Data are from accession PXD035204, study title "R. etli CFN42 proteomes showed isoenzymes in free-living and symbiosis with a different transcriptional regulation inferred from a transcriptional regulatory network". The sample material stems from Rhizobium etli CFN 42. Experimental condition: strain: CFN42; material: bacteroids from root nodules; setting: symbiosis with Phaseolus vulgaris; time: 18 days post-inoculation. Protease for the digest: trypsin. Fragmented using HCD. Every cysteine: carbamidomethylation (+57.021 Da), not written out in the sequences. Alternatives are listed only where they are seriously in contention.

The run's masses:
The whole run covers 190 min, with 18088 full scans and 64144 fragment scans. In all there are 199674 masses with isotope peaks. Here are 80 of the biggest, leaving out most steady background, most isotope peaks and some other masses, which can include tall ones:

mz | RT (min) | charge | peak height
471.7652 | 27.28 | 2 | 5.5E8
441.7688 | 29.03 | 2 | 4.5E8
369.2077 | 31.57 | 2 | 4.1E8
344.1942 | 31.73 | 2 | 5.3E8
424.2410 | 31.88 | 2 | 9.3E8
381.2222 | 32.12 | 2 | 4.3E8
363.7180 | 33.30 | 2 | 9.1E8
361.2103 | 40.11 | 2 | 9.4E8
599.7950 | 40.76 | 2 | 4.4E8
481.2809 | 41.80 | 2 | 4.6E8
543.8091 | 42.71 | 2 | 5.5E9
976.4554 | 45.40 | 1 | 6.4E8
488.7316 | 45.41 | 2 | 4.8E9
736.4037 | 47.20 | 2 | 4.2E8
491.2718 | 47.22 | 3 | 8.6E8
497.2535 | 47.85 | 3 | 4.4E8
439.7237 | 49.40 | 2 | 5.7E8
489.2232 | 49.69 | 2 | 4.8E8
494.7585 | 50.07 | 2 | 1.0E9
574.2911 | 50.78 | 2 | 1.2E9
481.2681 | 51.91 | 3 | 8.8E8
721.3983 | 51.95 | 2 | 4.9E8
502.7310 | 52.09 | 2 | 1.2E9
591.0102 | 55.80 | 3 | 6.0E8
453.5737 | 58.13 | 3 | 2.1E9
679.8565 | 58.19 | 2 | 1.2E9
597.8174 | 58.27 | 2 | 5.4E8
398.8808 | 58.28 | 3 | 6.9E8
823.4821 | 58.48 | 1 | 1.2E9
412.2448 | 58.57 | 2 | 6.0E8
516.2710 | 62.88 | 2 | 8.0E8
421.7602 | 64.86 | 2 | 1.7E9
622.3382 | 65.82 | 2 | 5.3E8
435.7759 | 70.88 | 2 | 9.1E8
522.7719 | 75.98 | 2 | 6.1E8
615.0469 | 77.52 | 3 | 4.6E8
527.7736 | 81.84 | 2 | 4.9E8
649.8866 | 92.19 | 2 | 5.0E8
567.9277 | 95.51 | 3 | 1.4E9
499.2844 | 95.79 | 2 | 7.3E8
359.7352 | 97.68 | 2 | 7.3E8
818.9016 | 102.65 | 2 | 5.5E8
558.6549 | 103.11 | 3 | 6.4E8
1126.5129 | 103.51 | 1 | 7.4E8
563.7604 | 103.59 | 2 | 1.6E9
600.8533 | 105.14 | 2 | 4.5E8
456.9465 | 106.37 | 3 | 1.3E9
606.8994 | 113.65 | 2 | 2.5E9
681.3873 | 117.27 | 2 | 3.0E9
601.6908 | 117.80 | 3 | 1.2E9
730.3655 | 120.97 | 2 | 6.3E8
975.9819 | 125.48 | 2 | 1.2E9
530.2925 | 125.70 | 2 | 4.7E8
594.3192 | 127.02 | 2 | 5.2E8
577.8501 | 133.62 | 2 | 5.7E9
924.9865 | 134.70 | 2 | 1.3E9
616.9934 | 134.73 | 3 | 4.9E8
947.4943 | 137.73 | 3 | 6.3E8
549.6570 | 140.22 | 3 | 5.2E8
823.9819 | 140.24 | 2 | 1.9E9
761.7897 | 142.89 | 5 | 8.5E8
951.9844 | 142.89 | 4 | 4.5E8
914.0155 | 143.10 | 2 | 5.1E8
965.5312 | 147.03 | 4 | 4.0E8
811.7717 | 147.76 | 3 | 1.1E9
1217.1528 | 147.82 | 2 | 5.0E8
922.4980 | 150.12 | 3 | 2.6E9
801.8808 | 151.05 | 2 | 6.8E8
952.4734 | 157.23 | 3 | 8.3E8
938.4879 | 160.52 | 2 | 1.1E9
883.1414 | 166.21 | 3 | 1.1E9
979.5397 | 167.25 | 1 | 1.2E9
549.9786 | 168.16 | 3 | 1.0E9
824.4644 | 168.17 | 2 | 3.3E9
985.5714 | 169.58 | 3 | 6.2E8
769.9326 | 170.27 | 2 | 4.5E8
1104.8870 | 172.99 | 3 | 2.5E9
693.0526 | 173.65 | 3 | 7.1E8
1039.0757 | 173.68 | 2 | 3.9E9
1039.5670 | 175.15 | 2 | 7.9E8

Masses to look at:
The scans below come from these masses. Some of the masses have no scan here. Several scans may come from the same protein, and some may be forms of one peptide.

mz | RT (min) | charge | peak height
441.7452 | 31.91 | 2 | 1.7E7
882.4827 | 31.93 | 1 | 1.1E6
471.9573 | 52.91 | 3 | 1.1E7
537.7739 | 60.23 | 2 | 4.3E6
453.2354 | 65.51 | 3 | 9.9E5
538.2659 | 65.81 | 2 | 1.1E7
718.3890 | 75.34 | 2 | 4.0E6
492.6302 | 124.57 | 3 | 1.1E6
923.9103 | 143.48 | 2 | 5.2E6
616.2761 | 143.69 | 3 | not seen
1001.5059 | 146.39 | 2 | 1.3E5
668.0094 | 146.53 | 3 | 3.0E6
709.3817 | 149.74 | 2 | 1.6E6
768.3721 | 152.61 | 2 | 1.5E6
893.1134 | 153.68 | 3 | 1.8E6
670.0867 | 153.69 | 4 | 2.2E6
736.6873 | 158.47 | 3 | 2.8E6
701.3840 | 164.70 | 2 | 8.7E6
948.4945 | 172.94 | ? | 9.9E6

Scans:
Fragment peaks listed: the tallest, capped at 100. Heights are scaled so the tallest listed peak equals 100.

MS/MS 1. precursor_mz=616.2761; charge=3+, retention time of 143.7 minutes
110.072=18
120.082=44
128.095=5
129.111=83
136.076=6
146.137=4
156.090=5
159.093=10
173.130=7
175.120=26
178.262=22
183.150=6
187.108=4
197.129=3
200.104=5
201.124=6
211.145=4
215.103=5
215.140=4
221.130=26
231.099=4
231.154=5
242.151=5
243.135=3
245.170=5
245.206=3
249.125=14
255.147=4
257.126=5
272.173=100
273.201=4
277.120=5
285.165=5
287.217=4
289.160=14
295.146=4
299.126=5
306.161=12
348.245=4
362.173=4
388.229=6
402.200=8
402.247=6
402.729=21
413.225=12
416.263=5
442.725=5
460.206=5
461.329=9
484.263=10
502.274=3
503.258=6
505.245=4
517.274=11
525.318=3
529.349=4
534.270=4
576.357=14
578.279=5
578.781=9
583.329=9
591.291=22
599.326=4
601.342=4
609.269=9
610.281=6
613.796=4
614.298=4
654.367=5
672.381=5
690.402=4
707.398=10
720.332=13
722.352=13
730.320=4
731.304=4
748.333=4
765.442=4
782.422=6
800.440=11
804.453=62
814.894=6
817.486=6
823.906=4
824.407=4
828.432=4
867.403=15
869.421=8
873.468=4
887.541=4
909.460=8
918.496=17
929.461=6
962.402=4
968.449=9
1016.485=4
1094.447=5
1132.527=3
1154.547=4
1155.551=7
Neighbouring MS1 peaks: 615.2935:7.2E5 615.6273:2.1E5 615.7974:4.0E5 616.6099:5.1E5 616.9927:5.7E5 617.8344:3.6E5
Potential peptides:
1) TFANADQMTFEGFDPR	99%
From: Probable glycerophosphoryl diester phosphodiesterase protein (RHE_CH01910, Q2K8Z0)
Fragment assignments: y(2) (272.173), F immonium (120.082), a(2) (221.130), y(1) (175.120), y(5) (591.291), y(7) (867.403), b(2) (249.125), y(6) (720.332), y(8) (968.449), int ANA (257.126), b(5) (505.245), b(9)-H2O (962.402), b(7) (748.333), b(7)-H2O (730.320), y(2)-NH3 (255.147), y(4) (534.270), b(7)-NH3 (731.304)

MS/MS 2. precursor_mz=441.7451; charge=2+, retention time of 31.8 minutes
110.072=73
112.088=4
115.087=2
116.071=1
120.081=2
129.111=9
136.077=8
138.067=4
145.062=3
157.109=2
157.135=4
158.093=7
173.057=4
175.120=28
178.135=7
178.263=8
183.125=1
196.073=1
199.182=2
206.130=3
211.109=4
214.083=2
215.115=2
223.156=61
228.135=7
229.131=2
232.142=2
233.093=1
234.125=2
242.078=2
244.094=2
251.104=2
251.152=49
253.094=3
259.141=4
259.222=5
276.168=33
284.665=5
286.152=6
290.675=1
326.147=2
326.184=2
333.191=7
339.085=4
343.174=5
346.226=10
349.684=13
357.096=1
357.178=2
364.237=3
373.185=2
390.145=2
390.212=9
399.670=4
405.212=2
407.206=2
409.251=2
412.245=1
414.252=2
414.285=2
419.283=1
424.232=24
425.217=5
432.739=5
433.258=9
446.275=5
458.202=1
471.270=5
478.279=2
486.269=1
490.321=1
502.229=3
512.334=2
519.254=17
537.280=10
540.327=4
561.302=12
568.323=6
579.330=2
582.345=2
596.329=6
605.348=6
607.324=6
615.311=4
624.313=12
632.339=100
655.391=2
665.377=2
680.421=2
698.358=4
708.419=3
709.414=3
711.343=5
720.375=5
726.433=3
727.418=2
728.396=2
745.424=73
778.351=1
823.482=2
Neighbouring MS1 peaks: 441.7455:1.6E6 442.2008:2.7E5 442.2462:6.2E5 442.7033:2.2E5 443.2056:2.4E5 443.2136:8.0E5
Potential peptides:
1) HLLNETR	99%
From: Hypothetical conserved protein (RHE_PD00247, Q8KLD5)
Fragment assignments: y(5) (632.339), y(6) (745.424), H immonium (110.072), a(2) (223.156), b(2) (251.152), y(2) (276.168), y(1) (175.120), y(4) (519.254), b(3)-H2O (346.226), y(1)-NH3 (158.093), int LN (228.135), b(5) (607.324), precursor-H2O^2 (432.739), y(2)-NH3 (259.141), y(5)-NH3 (615.311), R-NH3 immonium (112.088), y(4)-NH3 (502.229), b(3) (364.237), y(3) (405.212), y(1)-H2O (157.109), y(6)-NH3 (728.396), int NE (244.094), int LNE (357.178), b(4) (478.279), y(6)-H2O (727.418), a(5) (579.330)
Probable co-eluting peptide: RALQAPAR, 2+, precursor 441.77. Ions: b(5) (540.327), y(6) (655.391), b(7) (708.419), y(7) (726.433)

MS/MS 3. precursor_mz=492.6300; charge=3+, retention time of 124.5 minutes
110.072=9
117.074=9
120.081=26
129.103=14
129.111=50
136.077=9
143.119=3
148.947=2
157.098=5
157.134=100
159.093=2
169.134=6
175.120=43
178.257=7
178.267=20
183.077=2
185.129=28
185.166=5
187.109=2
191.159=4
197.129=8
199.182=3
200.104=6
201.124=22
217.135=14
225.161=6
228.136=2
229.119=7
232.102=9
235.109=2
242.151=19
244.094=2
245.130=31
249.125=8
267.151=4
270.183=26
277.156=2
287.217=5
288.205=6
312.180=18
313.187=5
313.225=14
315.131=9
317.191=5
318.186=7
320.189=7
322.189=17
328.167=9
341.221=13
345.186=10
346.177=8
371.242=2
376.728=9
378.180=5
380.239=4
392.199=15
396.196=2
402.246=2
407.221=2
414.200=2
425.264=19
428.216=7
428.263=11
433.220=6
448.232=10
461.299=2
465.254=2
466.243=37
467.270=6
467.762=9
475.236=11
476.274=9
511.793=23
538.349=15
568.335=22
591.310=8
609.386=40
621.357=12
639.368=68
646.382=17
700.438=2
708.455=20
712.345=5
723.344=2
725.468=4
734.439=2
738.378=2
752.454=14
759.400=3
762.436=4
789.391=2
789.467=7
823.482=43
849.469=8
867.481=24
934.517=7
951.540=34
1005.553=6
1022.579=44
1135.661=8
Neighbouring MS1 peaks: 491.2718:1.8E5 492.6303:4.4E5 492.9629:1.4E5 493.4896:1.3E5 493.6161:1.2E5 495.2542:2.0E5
Potential peptides:
1) AIGVIAQDVALLHR	99%
From: Probable sucrose ABC transporter, ATP-binding protein (RHE_PF00045, Q2JZP7)
Fragment assignments: a(2) (157.134), y(9) (1022.579), y(7) (823.482), y(1) (175.120), y(5) (609.386), y(8) (951.540), b(2) (185.129), int IGV (270.183), y(9)^2 (511.793), y(10)^2 (568.335), y(6) (708.455), y(3) (425.264), b(3) (242.151), y(2) (312.180), y(12)^2 (646.382), y(4) (538.349), int GV-CO (129.103), a(4) (313.225), b(4) (341.221), y(8)^2 (476.274), int AQD (315.131), y(8)-NH3^2 (467.762), H immonium (110.072), y(10) (1135.661), y(8)-NH3 (934.517), int IAQD (428.216), y(9)-NH3 (1005.553), int AQ (200.104), y(8)-H2O^2 (467.270), int GV (157.098), int IAQ (313.187), int QD (244.094), int AQDV (414.200)

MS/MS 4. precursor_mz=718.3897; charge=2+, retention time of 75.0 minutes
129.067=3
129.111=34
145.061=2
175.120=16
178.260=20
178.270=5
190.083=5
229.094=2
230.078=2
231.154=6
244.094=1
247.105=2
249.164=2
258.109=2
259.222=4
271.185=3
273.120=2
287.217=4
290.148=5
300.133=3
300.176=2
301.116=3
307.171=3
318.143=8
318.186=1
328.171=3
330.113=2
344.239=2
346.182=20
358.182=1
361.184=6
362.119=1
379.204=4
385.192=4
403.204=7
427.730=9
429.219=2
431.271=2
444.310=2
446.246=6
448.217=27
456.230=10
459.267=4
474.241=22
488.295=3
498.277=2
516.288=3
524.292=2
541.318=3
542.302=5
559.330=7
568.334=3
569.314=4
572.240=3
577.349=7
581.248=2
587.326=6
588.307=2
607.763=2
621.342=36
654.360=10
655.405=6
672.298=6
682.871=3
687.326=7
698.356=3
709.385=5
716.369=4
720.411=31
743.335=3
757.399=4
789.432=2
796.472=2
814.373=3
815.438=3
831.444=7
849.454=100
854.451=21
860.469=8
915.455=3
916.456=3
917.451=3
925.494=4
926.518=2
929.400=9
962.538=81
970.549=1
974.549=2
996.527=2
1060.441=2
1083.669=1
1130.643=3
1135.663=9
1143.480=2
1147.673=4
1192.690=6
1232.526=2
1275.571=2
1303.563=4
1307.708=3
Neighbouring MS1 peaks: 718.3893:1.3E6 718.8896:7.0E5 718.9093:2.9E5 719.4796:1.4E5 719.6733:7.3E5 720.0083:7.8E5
Potential peptides: no confident match

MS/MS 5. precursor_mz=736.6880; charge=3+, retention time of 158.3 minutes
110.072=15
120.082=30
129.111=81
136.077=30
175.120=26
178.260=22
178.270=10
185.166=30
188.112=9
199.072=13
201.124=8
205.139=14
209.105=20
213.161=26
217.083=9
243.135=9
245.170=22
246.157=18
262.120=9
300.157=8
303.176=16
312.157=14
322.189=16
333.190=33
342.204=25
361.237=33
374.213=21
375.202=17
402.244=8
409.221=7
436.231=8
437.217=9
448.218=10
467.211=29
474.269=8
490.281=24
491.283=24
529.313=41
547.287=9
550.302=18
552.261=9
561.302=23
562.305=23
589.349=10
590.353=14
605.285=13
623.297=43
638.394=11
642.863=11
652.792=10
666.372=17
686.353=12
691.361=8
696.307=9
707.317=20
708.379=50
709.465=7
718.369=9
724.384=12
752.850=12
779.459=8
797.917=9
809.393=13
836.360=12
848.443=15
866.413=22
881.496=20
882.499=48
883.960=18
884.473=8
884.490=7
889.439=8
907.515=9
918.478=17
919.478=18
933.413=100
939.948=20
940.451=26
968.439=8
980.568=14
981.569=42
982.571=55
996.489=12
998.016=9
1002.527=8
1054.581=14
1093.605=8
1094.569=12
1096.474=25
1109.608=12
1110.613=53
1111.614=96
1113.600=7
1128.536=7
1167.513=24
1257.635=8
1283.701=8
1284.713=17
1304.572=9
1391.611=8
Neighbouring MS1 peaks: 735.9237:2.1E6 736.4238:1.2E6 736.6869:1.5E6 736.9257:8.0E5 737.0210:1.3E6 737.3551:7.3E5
Potential peptides:
1) ESLFNILSHAYPECVDGTR	99%
From: Methylase protein (RHE_CH00836, Q2KBY9)
Fragment assignments: y(8) (933.413), y(3) (333.190), F immonium (120.082), Y immonium (136.077), y(8)^2 (467.211), y(16)^2 iso1 (940.451), y(1) (175.120), y(9) (1096.474), y(10) (1167.513), y(15)^2 (866.413), y(16)^2 (939.948), y(6) (707.317), int LFN (375.202), H immonium (110.072), b(3)-H2O (312.157), y(14)^2 (809.393), b(2)-H2O (199.072), b(6)-H2O (686.353), y(7) (836.360), y(17)^2 (996.489), y(13)^2 (752.850), b(10)-H2O (1094.569), y(4) (448.218), y(11)^2 (652.792), y(11) (1304.572), y(12)^2 (696.307), b(2) (217.083), y(5) (547.287), y(12) (1391.611), b(11)-H2O (1257.635), int LSHA (409.221)

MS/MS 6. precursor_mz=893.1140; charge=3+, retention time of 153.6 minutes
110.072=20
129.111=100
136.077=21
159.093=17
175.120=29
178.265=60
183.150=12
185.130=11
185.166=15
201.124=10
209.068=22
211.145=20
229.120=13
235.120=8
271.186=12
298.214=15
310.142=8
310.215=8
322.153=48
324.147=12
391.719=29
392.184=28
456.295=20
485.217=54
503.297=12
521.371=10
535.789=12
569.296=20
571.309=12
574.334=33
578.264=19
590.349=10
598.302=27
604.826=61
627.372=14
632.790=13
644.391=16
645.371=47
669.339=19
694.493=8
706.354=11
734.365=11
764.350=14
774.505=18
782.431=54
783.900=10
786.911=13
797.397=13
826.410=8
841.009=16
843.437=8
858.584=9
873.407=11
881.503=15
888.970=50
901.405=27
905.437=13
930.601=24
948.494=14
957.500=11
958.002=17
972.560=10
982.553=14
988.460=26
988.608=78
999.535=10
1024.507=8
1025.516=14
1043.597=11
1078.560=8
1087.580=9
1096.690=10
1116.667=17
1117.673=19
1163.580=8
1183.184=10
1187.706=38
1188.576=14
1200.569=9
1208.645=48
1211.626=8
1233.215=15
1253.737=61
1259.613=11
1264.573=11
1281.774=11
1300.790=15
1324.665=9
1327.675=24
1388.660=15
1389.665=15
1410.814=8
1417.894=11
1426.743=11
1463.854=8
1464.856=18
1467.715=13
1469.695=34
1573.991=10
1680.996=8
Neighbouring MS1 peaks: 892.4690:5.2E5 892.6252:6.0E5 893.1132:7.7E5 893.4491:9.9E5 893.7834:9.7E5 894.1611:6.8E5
Potential peptides:
1) DLYWWHPLVSGDPETVHAAGISAR	99%
From: UPF0260 protein RHE_CH01262 (RHE_CH01262, Q2KAR9) (or a close relative)
Fragment assignments: y(12)^2 (604.826), y(8) (782.431), y(18)^2 (888.970), y(12) (1208.645), y(7) (645.371), b(12) (1469.695), y(6) (574.334), y(1) (175.120), y(8)^2 (391.719), b(3) (392.184), b(6) (901.405), Y immonium (136.077), int PLVSGD (569.296), H immonium (110.072), b(4) (578.264), y(19)^2 iso1 (958.002), W immonium (159.093), y(9) (881.503), b(5) (764.350), y(19)-H2O^2 (948.494), y(10) (982.553), b(2) (229.120), y(15) (1467.715), y(5) (503.297), a(6) (873.407), y(19)^2 (957.500), y(15)^2 (734.365), y(16)^2 (783.900), a(2) (201.124), int PLV (310.215)

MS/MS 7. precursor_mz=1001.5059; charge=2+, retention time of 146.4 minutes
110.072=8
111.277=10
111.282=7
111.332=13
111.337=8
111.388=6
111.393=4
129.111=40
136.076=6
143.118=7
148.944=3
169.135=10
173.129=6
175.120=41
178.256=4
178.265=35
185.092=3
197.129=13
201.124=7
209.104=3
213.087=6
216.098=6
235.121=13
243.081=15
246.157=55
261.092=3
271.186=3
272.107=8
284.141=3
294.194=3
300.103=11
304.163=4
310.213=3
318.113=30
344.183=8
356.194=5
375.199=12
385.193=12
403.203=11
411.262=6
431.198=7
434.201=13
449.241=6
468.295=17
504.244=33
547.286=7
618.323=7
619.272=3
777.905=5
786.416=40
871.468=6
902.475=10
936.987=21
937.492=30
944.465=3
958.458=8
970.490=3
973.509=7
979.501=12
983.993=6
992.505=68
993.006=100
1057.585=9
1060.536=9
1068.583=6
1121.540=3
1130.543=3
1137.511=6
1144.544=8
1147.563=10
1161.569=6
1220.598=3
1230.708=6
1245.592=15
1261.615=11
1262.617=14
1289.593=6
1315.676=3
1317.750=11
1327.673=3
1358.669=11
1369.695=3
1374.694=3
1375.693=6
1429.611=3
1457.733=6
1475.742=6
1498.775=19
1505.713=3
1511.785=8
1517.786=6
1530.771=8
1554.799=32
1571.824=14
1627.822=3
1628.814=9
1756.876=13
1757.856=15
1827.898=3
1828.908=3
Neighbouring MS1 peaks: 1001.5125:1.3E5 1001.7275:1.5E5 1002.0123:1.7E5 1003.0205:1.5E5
Potential peptides:
1) EMGIPVITWTVRDEEAR	99%
From: Probable glycerophosphoryl diester phosphodiesterase protein (RHE_CH01910, Q2K8Z0)
Fragment assignments: precursor-NH3^2 (993.006), precursor-H2O^2 (992.505), y(2) (246.157), y(1) (175.120), y(13)^2 (786.416), y(4) (504.244), y(13)-NH3 (1554.799), y(16)^2 iso1 (937.492), b(3) (318.113), y(16)^2 (936.987), b(13) (1498.775), y(10)-NH3 (1245.592), b(2)-H2O (243.081), y(10) (1262.617), y(13) (1571.824), b(15) (1756.876), int PV (197.129), y(3) (375.199), a(4) (403.203), b(3)-H2O (300.103), y(11)-NH3 (1358.669), int PV-CO (169.135), y(9)-NH3 (1144.544), y(8)-NH3 (958.458), b(4) (431.198), int TV (201.124), y(12)-NH3 (1457.733), int PVIT (411.262), y(11) (1375.693), y(15)^2 (871.468), int TV-CO (173.129), y(9) (1161.569), y(13)-NH3^2 (777.905), b(16) iso1 (1828.908), int IPV (310.213), b(14) (1627.822), y(5) (619.272), b(2) (261.092), b(16) (1827.898)

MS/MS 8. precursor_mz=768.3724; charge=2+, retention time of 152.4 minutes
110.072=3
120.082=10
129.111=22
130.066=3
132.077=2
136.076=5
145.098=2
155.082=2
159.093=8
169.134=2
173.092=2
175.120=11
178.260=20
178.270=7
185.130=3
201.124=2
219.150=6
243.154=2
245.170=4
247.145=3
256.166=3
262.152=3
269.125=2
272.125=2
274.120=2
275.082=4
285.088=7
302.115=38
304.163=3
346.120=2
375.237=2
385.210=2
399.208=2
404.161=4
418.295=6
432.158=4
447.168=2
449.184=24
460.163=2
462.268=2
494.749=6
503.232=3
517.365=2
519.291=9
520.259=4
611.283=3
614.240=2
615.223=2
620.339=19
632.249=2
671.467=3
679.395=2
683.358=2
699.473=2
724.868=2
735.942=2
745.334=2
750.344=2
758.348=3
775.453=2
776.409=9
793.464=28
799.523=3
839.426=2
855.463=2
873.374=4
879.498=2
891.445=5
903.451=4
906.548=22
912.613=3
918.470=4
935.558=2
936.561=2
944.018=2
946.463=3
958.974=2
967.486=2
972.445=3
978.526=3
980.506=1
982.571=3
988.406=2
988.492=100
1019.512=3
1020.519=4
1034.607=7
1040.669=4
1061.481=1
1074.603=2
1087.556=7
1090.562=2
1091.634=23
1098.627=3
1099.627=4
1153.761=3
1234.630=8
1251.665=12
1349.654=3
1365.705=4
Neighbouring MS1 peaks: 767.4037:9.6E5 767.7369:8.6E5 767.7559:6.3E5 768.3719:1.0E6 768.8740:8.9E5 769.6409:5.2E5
Potential peptides:
1) WDFVPDCVQLTR	99%
From: UPF0260 protein RHE_CH01262 (RHE_CH01262, Q2KAR9)
Fragment assignments: y(8) (988.492), b(2) (302.115), b(3) (449.184), y(1) (175.120), F immonium (120.082), y(6) (776.409), y(10) (1234.630), W immonium (159.093), y(9) (1087.556), y(8)^2 (494.749), y(7) (891.445), y(11) (1349.654), a(2) (274.120)

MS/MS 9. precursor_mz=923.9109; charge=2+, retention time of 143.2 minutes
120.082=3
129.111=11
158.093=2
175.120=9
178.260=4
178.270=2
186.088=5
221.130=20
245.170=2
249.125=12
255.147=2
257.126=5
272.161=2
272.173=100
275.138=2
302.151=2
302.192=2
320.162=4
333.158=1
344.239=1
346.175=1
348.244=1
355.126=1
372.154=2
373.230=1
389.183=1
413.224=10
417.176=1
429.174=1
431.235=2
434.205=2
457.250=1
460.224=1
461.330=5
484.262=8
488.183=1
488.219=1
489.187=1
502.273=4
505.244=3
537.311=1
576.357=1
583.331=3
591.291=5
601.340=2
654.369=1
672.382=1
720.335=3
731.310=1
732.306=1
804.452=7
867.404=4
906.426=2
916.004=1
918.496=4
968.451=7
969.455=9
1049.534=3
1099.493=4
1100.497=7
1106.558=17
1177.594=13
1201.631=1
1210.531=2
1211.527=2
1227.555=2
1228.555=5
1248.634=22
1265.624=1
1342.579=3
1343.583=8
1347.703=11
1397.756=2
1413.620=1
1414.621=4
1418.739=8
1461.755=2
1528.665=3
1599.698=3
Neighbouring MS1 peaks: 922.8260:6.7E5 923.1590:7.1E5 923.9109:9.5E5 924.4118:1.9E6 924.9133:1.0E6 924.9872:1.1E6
The same neutral mass as scan 1, at another charge and at about the same time. Shared peaks include scan 1's b(2), b(5), y(1), y(2), y(5), y(6), y(7) and y(8).
Potential peptides:
1) TFANADQMTFEGFDPR	99%
From: Probable glycerophosphoryl diester phosphodiesterase protein (RHE_CH01910, Q2K8Z0)
Fragment assignments: y(2) (272.173), a(2) (221.130), b(2) (249.125), y(1) (175.120), y(8) (968.451), int AN (186.088), int ANA (257.126), y(5) (591.291), y(7) (867.404), y(9) (1099.493), b(3) (320.162), y(6) (720.335), y(11) (1342.579), F immonium (120.082), b(5) (505.244), y(2)-NH3 (255.147), y(10)-NH3 iso1 (1211.527), y(10) (1227.555), int ANAD (372.154), y(1)-NH3 (158.093), y(10)-NH3 (1210.531), b(3)-H2O (302.151), b(4) (434.205), y(12) (1413.620), b(5)-NH3 (488.219), int NADQ (429.174), int FAN (333.158), b(7)-NH3 (731.310), b(4)-NH3 (417.176)

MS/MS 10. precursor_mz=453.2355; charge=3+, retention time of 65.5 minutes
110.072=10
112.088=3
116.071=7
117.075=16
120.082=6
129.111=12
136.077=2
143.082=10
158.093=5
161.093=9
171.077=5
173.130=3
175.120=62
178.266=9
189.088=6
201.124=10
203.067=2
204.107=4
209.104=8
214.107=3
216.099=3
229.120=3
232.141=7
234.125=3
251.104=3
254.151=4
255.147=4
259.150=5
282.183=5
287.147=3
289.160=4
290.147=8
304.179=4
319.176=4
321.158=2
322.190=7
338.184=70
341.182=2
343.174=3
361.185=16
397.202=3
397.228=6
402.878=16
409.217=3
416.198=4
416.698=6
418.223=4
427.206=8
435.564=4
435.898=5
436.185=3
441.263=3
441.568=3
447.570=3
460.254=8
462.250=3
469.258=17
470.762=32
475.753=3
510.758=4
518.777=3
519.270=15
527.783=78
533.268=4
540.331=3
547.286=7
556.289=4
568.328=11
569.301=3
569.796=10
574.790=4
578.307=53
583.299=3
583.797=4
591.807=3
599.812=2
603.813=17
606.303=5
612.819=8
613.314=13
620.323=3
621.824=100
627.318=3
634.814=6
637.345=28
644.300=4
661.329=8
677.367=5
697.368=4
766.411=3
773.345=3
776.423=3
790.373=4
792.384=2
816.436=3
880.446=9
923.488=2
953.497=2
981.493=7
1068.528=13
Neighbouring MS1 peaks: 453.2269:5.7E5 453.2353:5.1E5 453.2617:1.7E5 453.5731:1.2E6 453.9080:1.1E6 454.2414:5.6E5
Potential peptides:
1) HALFVENSVEGR	99%
From: Methylase protein (RHE_CH00836, Q2KBY9)
Fragment assignments: y(1) (175.120), b(4) (469.258), y(3) (361.185), b(5) (568.328), H immonium (110.072), y(6) (661.329), y(4) (460.254), b(2) (209.104), y(5) (547.286), y(2) (232.141), b(3) (322.190), F immonium (120.082), y(1)-NH3 (158.093), b(3)-H2O (304.179), b(6) (697.368), y(7) (790.373), y(6)-NH3 (644.300), a(4) (441.263), a(5) (540.331), R-NH3 immonium (112.088), y(7)-NH3 (773.345), b(7)-H2O^2 (397.202), y(3)-H2O (343.174)

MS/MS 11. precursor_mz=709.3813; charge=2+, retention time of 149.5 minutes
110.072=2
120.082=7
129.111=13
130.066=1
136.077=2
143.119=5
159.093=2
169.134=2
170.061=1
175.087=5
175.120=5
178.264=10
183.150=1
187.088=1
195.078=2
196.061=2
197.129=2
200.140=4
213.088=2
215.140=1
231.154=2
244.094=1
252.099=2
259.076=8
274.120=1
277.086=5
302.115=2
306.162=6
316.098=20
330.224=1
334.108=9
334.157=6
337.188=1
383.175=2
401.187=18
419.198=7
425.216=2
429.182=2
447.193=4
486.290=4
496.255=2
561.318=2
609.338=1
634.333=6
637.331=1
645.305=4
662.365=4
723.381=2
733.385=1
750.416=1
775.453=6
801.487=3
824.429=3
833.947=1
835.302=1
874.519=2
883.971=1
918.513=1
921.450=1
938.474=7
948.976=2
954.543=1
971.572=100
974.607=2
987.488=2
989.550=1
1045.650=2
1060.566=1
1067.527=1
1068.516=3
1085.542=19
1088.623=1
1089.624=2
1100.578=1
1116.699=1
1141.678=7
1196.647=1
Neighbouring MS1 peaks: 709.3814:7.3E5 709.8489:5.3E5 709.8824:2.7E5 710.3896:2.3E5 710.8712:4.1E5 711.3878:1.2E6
Potential peptides:
1) EM[+15.9949]GIPVITWTVR	99%
From: Probable glycerophosphoryl diester phosphodiesterase protein (RHE_CH01910, Q2K8Z0)
Fragment assignments: y(8) (971.572), b(3)-H2O (316.098), b(3) (334.108), b(2)-H2O (259.076), y(10) (1141.678), a(4) (419.198), y(6) (775.453), b(2) (277.086), y(1) (175.120), y(5) (662.365), b(4) (447.193), y(8)^2 (486.290), b(4)-H2O (429.182), int PV-CO (169.134), W immonium (159.093), int PV (197.129), y(4) (561.318), y(7) (874.519), b(2)-CH4SO (213.088), y(8)-NH3 (954.543), int IT (215.140)

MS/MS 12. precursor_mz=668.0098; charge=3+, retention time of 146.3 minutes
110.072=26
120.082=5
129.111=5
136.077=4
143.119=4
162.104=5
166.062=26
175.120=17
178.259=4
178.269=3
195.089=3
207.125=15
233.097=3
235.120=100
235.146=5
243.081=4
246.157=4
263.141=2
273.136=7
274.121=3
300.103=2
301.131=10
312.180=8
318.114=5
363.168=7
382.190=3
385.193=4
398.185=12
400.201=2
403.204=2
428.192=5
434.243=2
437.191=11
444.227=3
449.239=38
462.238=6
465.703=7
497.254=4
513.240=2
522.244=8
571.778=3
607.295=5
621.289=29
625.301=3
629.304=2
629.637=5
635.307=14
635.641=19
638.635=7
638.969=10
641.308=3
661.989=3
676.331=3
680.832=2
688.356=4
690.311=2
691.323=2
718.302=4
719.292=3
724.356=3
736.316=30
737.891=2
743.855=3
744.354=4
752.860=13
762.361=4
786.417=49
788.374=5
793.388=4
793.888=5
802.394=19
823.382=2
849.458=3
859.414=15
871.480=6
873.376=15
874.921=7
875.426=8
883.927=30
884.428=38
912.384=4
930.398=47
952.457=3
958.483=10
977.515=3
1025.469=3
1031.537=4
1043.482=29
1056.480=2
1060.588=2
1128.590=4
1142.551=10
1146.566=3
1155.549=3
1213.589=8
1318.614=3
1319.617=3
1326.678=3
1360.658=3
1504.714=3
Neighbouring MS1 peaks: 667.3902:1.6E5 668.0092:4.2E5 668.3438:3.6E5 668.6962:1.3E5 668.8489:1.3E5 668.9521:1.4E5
Same neutral mass as scan 7, in a different charge state and at about the same time. The peaks in common include that scan's b(3), y(1), y(2) and y(13)^2.
Potential peptides:
1) EMGIPVITWTVRDEEAR	90%
From: Probable glycerophosphoryl diester phosphodiesterase protein (RHE_CH01910, Q2K8Z0)
Fragment assignments: y(13)^2 (786.417), y(1) (175.120), y(5)-H2O^2 (301.131), b(3) (318.114), y(11)^2 (688.356), y(2) (246.157), b(10) (1128.590), b(2)-H2O (243.081), a(2) (233.097), b(3)-H2O (300.103), y(12)^2 (737.891)

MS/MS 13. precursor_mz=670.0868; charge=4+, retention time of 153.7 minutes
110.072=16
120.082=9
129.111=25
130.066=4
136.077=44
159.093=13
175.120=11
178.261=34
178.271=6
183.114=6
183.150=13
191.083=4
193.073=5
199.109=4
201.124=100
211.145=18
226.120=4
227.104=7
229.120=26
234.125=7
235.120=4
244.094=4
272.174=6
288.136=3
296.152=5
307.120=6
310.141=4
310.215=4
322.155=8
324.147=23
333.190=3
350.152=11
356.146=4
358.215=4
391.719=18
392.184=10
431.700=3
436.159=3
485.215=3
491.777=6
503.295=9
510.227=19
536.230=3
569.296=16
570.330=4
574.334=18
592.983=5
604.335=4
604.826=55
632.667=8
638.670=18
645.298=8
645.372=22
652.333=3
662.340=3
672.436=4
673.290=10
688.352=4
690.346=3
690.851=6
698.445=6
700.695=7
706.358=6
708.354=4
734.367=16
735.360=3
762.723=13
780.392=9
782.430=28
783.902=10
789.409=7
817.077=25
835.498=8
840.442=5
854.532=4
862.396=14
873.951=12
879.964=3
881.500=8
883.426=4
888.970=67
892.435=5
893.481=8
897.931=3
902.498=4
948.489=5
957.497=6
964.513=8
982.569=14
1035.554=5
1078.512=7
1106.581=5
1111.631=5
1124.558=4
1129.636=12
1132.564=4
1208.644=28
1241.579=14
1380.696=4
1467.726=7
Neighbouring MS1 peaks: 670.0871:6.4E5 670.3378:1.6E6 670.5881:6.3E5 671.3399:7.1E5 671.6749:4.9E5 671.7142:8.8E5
The same neutral mass as scan 6, at another charge and at about the same time. The peaks in common include scan 6's y(9), y(12), y(12)^2, y(15), y(15)^2, y(16)^2, y(18)^2 and y(19)^2.
Potential peptides:
1) DLYWWHPLVSGDPETVHAAGISAR	99%
From: UPF0260 protein RHE_CH01262 (RHE_CH01262, Q2KAR9) (or a close relative)
Fragment assignments: a(2) (201.124), y(18)^2 (888.970), y(12)^2 (604.826), Y immonium (136.077), y(12) (1208.644), y(8) (782.430), b(2) (229.120), y(22)^3 (817.077), int WH (324.147), y(7) (645.372), int WWH (510.227), y(19)^3 (638.670), y(6) (574.334), y(8)^2 (391.719), int PL (211.145), H immonium (110.072), int PLVSGD (569.296), y(15)^2 (734.367), W immonium (159.093), int PL-CO (183.150), y(21)^3 (762.723), int YW (350.152), y(1) (175.120), int YWWH (673.290), y(16)^2 (783.902), b(3) (392.184), y(5) (503.295), y(9) (881.500), int YW-CO (322.155), int PE (227.104), y(20)^3 (700.695), y(15) (1467.726), y(10)^2 (491.777), y(19)^2 (957.497), y(14)^2 (690.851), y(19)-H2O^2 (948.489), int WH-CO (296.152), y(18)^3 (592.983), y(17)^2 (840.442), int PLV (310.215), int HP (235.120), int PE-CO (199.109), y(14) (1380.696), int YWW (536.230), y(3) (333.190), y(18)-H2O^2 (879.964), y(13)^2 (662.340)

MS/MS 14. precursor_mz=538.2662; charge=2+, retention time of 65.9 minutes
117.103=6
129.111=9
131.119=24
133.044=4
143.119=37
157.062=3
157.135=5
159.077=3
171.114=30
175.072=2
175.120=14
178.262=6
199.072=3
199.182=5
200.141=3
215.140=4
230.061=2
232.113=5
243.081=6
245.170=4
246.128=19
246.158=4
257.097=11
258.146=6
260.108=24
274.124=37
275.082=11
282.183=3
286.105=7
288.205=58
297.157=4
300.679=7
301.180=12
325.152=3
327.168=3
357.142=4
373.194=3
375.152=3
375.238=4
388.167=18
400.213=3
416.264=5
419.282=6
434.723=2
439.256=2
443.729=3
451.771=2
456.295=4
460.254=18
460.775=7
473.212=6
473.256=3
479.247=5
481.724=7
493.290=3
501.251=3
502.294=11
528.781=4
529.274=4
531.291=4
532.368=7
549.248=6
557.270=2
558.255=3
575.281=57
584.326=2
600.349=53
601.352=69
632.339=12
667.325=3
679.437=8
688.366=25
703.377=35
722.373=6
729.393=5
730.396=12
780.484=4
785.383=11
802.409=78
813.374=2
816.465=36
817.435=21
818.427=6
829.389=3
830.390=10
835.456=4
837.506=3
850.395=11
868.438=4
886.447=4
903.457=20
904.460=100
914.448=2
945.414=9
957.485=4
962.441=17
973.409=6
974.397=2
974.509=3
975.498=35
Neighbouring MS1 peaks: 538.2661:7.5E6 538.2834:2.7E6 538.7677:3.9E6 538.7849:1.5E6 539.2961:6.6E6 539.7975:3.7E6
Potential peptides:
1) LCNLN[+0.9840]GDIR	99%
From: Probable glycerophosphoryl diester phosphodiesterase protein (RHE_CH01910, Q2K8Z0)
Fragment assignments: y(7) (802.409), y(2) (288.205), y(5) (575.281), b(2) (274.124), y(6) (688.366), a(2) (246.128), y(4) (460.254), b(3) (388.167), y(8) (962.441), y(1) (175.120), y(7)-NH3 (785.383), y(8)-NH3 (945.414), y(8)^2 (481.724), y(8)-NH3^2 (473.212), C(cam) immonium (133.044), a(4) (473.256), b(4) (501.251), y(5)-NH3 (558.255), y(5)-H2O (557.270)

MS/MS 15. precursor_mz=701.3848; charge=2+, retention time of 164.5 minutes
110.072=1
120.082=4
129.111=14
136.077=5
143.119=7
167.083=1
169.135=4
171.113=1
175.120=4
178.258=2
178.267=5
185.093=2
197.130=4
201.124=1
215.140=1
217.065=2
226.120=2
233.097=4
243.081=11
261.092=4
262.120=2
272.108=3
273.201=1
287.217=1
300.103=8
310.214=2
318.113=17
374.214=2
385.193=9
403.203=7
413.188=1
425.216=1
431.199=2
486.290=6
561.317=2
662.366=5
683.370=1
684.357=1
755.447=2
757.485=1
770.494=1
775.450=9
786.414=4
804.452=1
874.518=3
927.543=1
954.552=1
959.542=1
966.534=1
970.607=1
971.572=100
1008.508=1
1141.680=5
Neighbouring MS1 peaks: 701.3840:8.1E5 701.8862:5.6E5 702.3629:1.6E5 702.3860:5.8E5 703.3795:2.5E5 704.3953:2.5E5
Compared with scan 11, the neutral mass is about 15.99 Da lighter. Recurring here: that scan's y(1), y(4), y(5), y(6), y(7), y(8), y(8)^2 and y(10). Moved by the same mass: scan 11's b(2) to 261.092, b(3) to 318.113, b(4) to 431.199.
Potential peptides:
1) EMGIPVITWTVR	99%
From: Probable glycerophosphoryl diester phosphodiesterase protein (RHE_CH01910, Q2K8Z0)
Fragment assignments: y(8) (971.572), b(3) (318.113), b(2)-H2O (243.081), y(6) (775.450), b(3)-H2O (300.103), a(4) (403.203), int GI-CO (143.119), y(8)^2 (486.290), y(5) (662.366), y(10) (1141.680), y(1) (175.120), a(2) (233.097), b(2) (261.092), int PV (197.130), int PV-CO (169.135), y(7) (874.518), b(4) (431.199), int IPV (310.214), y(4) (561.317), b(4)-H2O (413.188), y(8)-NH3 (954.552), int IT (215.140), int TV (201.124), int GI (171.113)

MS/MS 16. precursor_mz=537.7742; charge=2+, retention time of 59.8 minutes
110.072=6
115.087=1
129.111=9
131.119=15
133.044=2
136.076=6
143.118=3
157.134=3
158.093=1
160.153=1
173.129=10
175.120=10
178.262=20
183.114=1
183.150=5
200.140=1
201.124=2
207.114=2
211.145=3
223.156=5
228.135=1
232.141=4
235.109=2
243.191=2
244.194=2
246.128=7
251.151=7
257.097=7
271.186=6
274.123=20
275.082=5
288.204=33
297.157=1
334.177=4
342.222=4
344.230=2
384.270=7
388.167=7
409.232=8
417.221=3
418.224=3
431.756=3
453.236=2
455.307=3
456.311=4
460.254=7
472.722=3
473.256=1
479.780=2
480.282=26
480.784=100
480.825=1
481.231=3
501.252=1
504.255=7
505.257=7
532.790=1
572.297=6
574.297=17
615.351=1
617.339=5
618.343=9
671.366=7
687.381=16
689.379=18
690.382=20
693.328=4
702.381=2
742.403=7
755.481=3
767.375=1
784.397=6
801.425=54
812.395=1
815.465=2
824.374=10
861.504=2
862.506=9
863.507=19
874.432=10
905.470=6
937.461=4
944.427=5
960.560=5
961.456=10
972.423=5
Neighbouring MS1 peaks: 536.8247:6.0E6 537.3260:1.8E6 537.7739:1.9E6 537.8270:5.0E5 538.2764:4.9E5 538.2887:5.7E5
Against scan 14, this peptide measures about 0.98 Da lighter. Shared peaks include that scan's b(2), b(3), b(4), y(1), y(2) and y(4). Moved by the same mass, divided by the ion's charge: scan 14's y(5) to 574.297, y(6) to 687.381, y(7) to 801.425, y(8) to 961.456, y(8)^2 to 481.231.
Potential peptides:
1) LCNLNGDIR	99%
From: Probable glycerophosphoryl diester phosphodiesterase protein (RHE_CH01910, Q2K8Z0)
Fragment assignments: y(7) (801.425), y(2) (288.204), b(2) (274.123), y(5) (574.297), y(6) (687.381), y(8) (961.456), y(1) (175.120), a(2) (246.128), y(4) (460.254), b(3) (388.167), y(7)-NH3 (784.397), y(8)-NH3 (944.427), y(8)^2 (481.231), y(8)-NH3^2 (472.722), C(cam) immonium (133.044), y(1)-NH3 (158.093), a(4) (473.256), b(4) (501.252)
Probable co-eluting peptide: GIYAVYPHR, 2+, precursor 538.29. Ions: b(3) (334.177), y(3) (409.232), y(4) (572.297), y(5) (671.366), y(6) (742.403), y(7) (905.470)

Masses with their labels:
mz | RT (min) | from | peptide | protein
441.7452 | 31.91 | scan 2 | HLLNETR | Hypothetical conserved protein (Q8KLD5)
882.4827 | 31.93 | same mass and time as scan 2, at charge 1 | HLLNETR | Hypothetical conserved protein (Q8KLD5)
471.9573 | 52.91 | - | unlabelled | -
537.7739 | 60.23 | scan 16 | LCNLNGDIR | Probable glycerophosphoryl diester phosphodiesterase protein (Q2K8Z0)
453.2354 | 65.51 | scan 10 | HALFVENSVEGR | Methylase protein (Q2KBY9)
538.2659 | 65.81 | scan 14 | LCNLN[+0.9840]GDIR | Probable glycerophosphoryl diester phosphodiesterase protein (Q2K8Z0)
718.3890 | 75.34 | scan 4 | unlabelled | -
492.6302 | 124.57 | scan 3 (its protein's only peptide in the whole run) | AIGVIAQDVALLHR | Probable sucrose ABC transporter, ATP-binding protein (Q2JZP7) (rests on one peptide)
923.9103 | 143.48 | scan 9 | TFANADQMTFEGFDPR | Probable glycerophosphoryl diester phosphodiesterase protein (Q2K8Z0)
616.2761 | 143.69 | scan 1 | TFANADQMTFEGFDPR | Probable glycerophosphoryl diester phosphodiesterase protein (Q2K8Z0)
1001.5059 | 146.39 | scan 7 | EMGIPVITWTVRDEEAR | Probable glycerophosphoryl diester phosphodiesterase protein (Q2K8Z0)
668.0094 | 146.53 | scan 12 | EMGIPVITWTVRDEEAR | Probable glycerophosphoryl diester phosphodiesterase protein (Q2K8Z0)
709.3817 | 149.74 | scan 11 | EM[+15.9949]GIPVITWTVR | Probable glycerophosphoryl diester phosphodiesterase protein (Q2K8Z0)
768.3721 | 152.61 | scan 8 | WDFVPDCVQLTR | RHE_CH01262
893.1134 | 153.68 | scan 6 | DLYWWHPLVSGDPETVHAAGISAR | RHE_CH01262 (or a close relative)
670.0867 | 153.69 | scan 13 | DLYWWHPLVSGDPETVHAAGISAR | RHE_CH01262 (or a close relative)
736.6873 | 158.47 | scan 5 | ESLFNILSHAYPECVDGTR | Methylase protein (Q2KBY9)
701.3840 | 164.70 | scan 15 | EMGIPVITWTVR | Probable glycerophosphoryl diester phosphodiesterase protein (Q2K8Z0)
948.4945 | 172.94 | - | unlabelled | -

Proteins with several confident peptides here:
- Scans 1, 7, 9, 11, 12, 14, 15 and 16: 4 peptides of Probable glycerophosphoryl diester phosphodiesterase protein (RHE_CH01910, Q2K8Z0). These scans cover residues 65-73, 202-218 and 221-236 of its 239 residues.
- Scans 5 and 10: 2 peptides of Methylase protein (RHE_CH00836, Q2KBY9). These scans cover residues 30-48 and 70-81 of its 186 residues.
- Scans 6, 8 and 13: 2 peptides of UPF0260 protein RHE_CH01262 (RHE_CH01262, Q2KAR9). These scans cover residues 67-78 and 101-124 of its 158 residues. 1 of the peptides could also come from a close relative.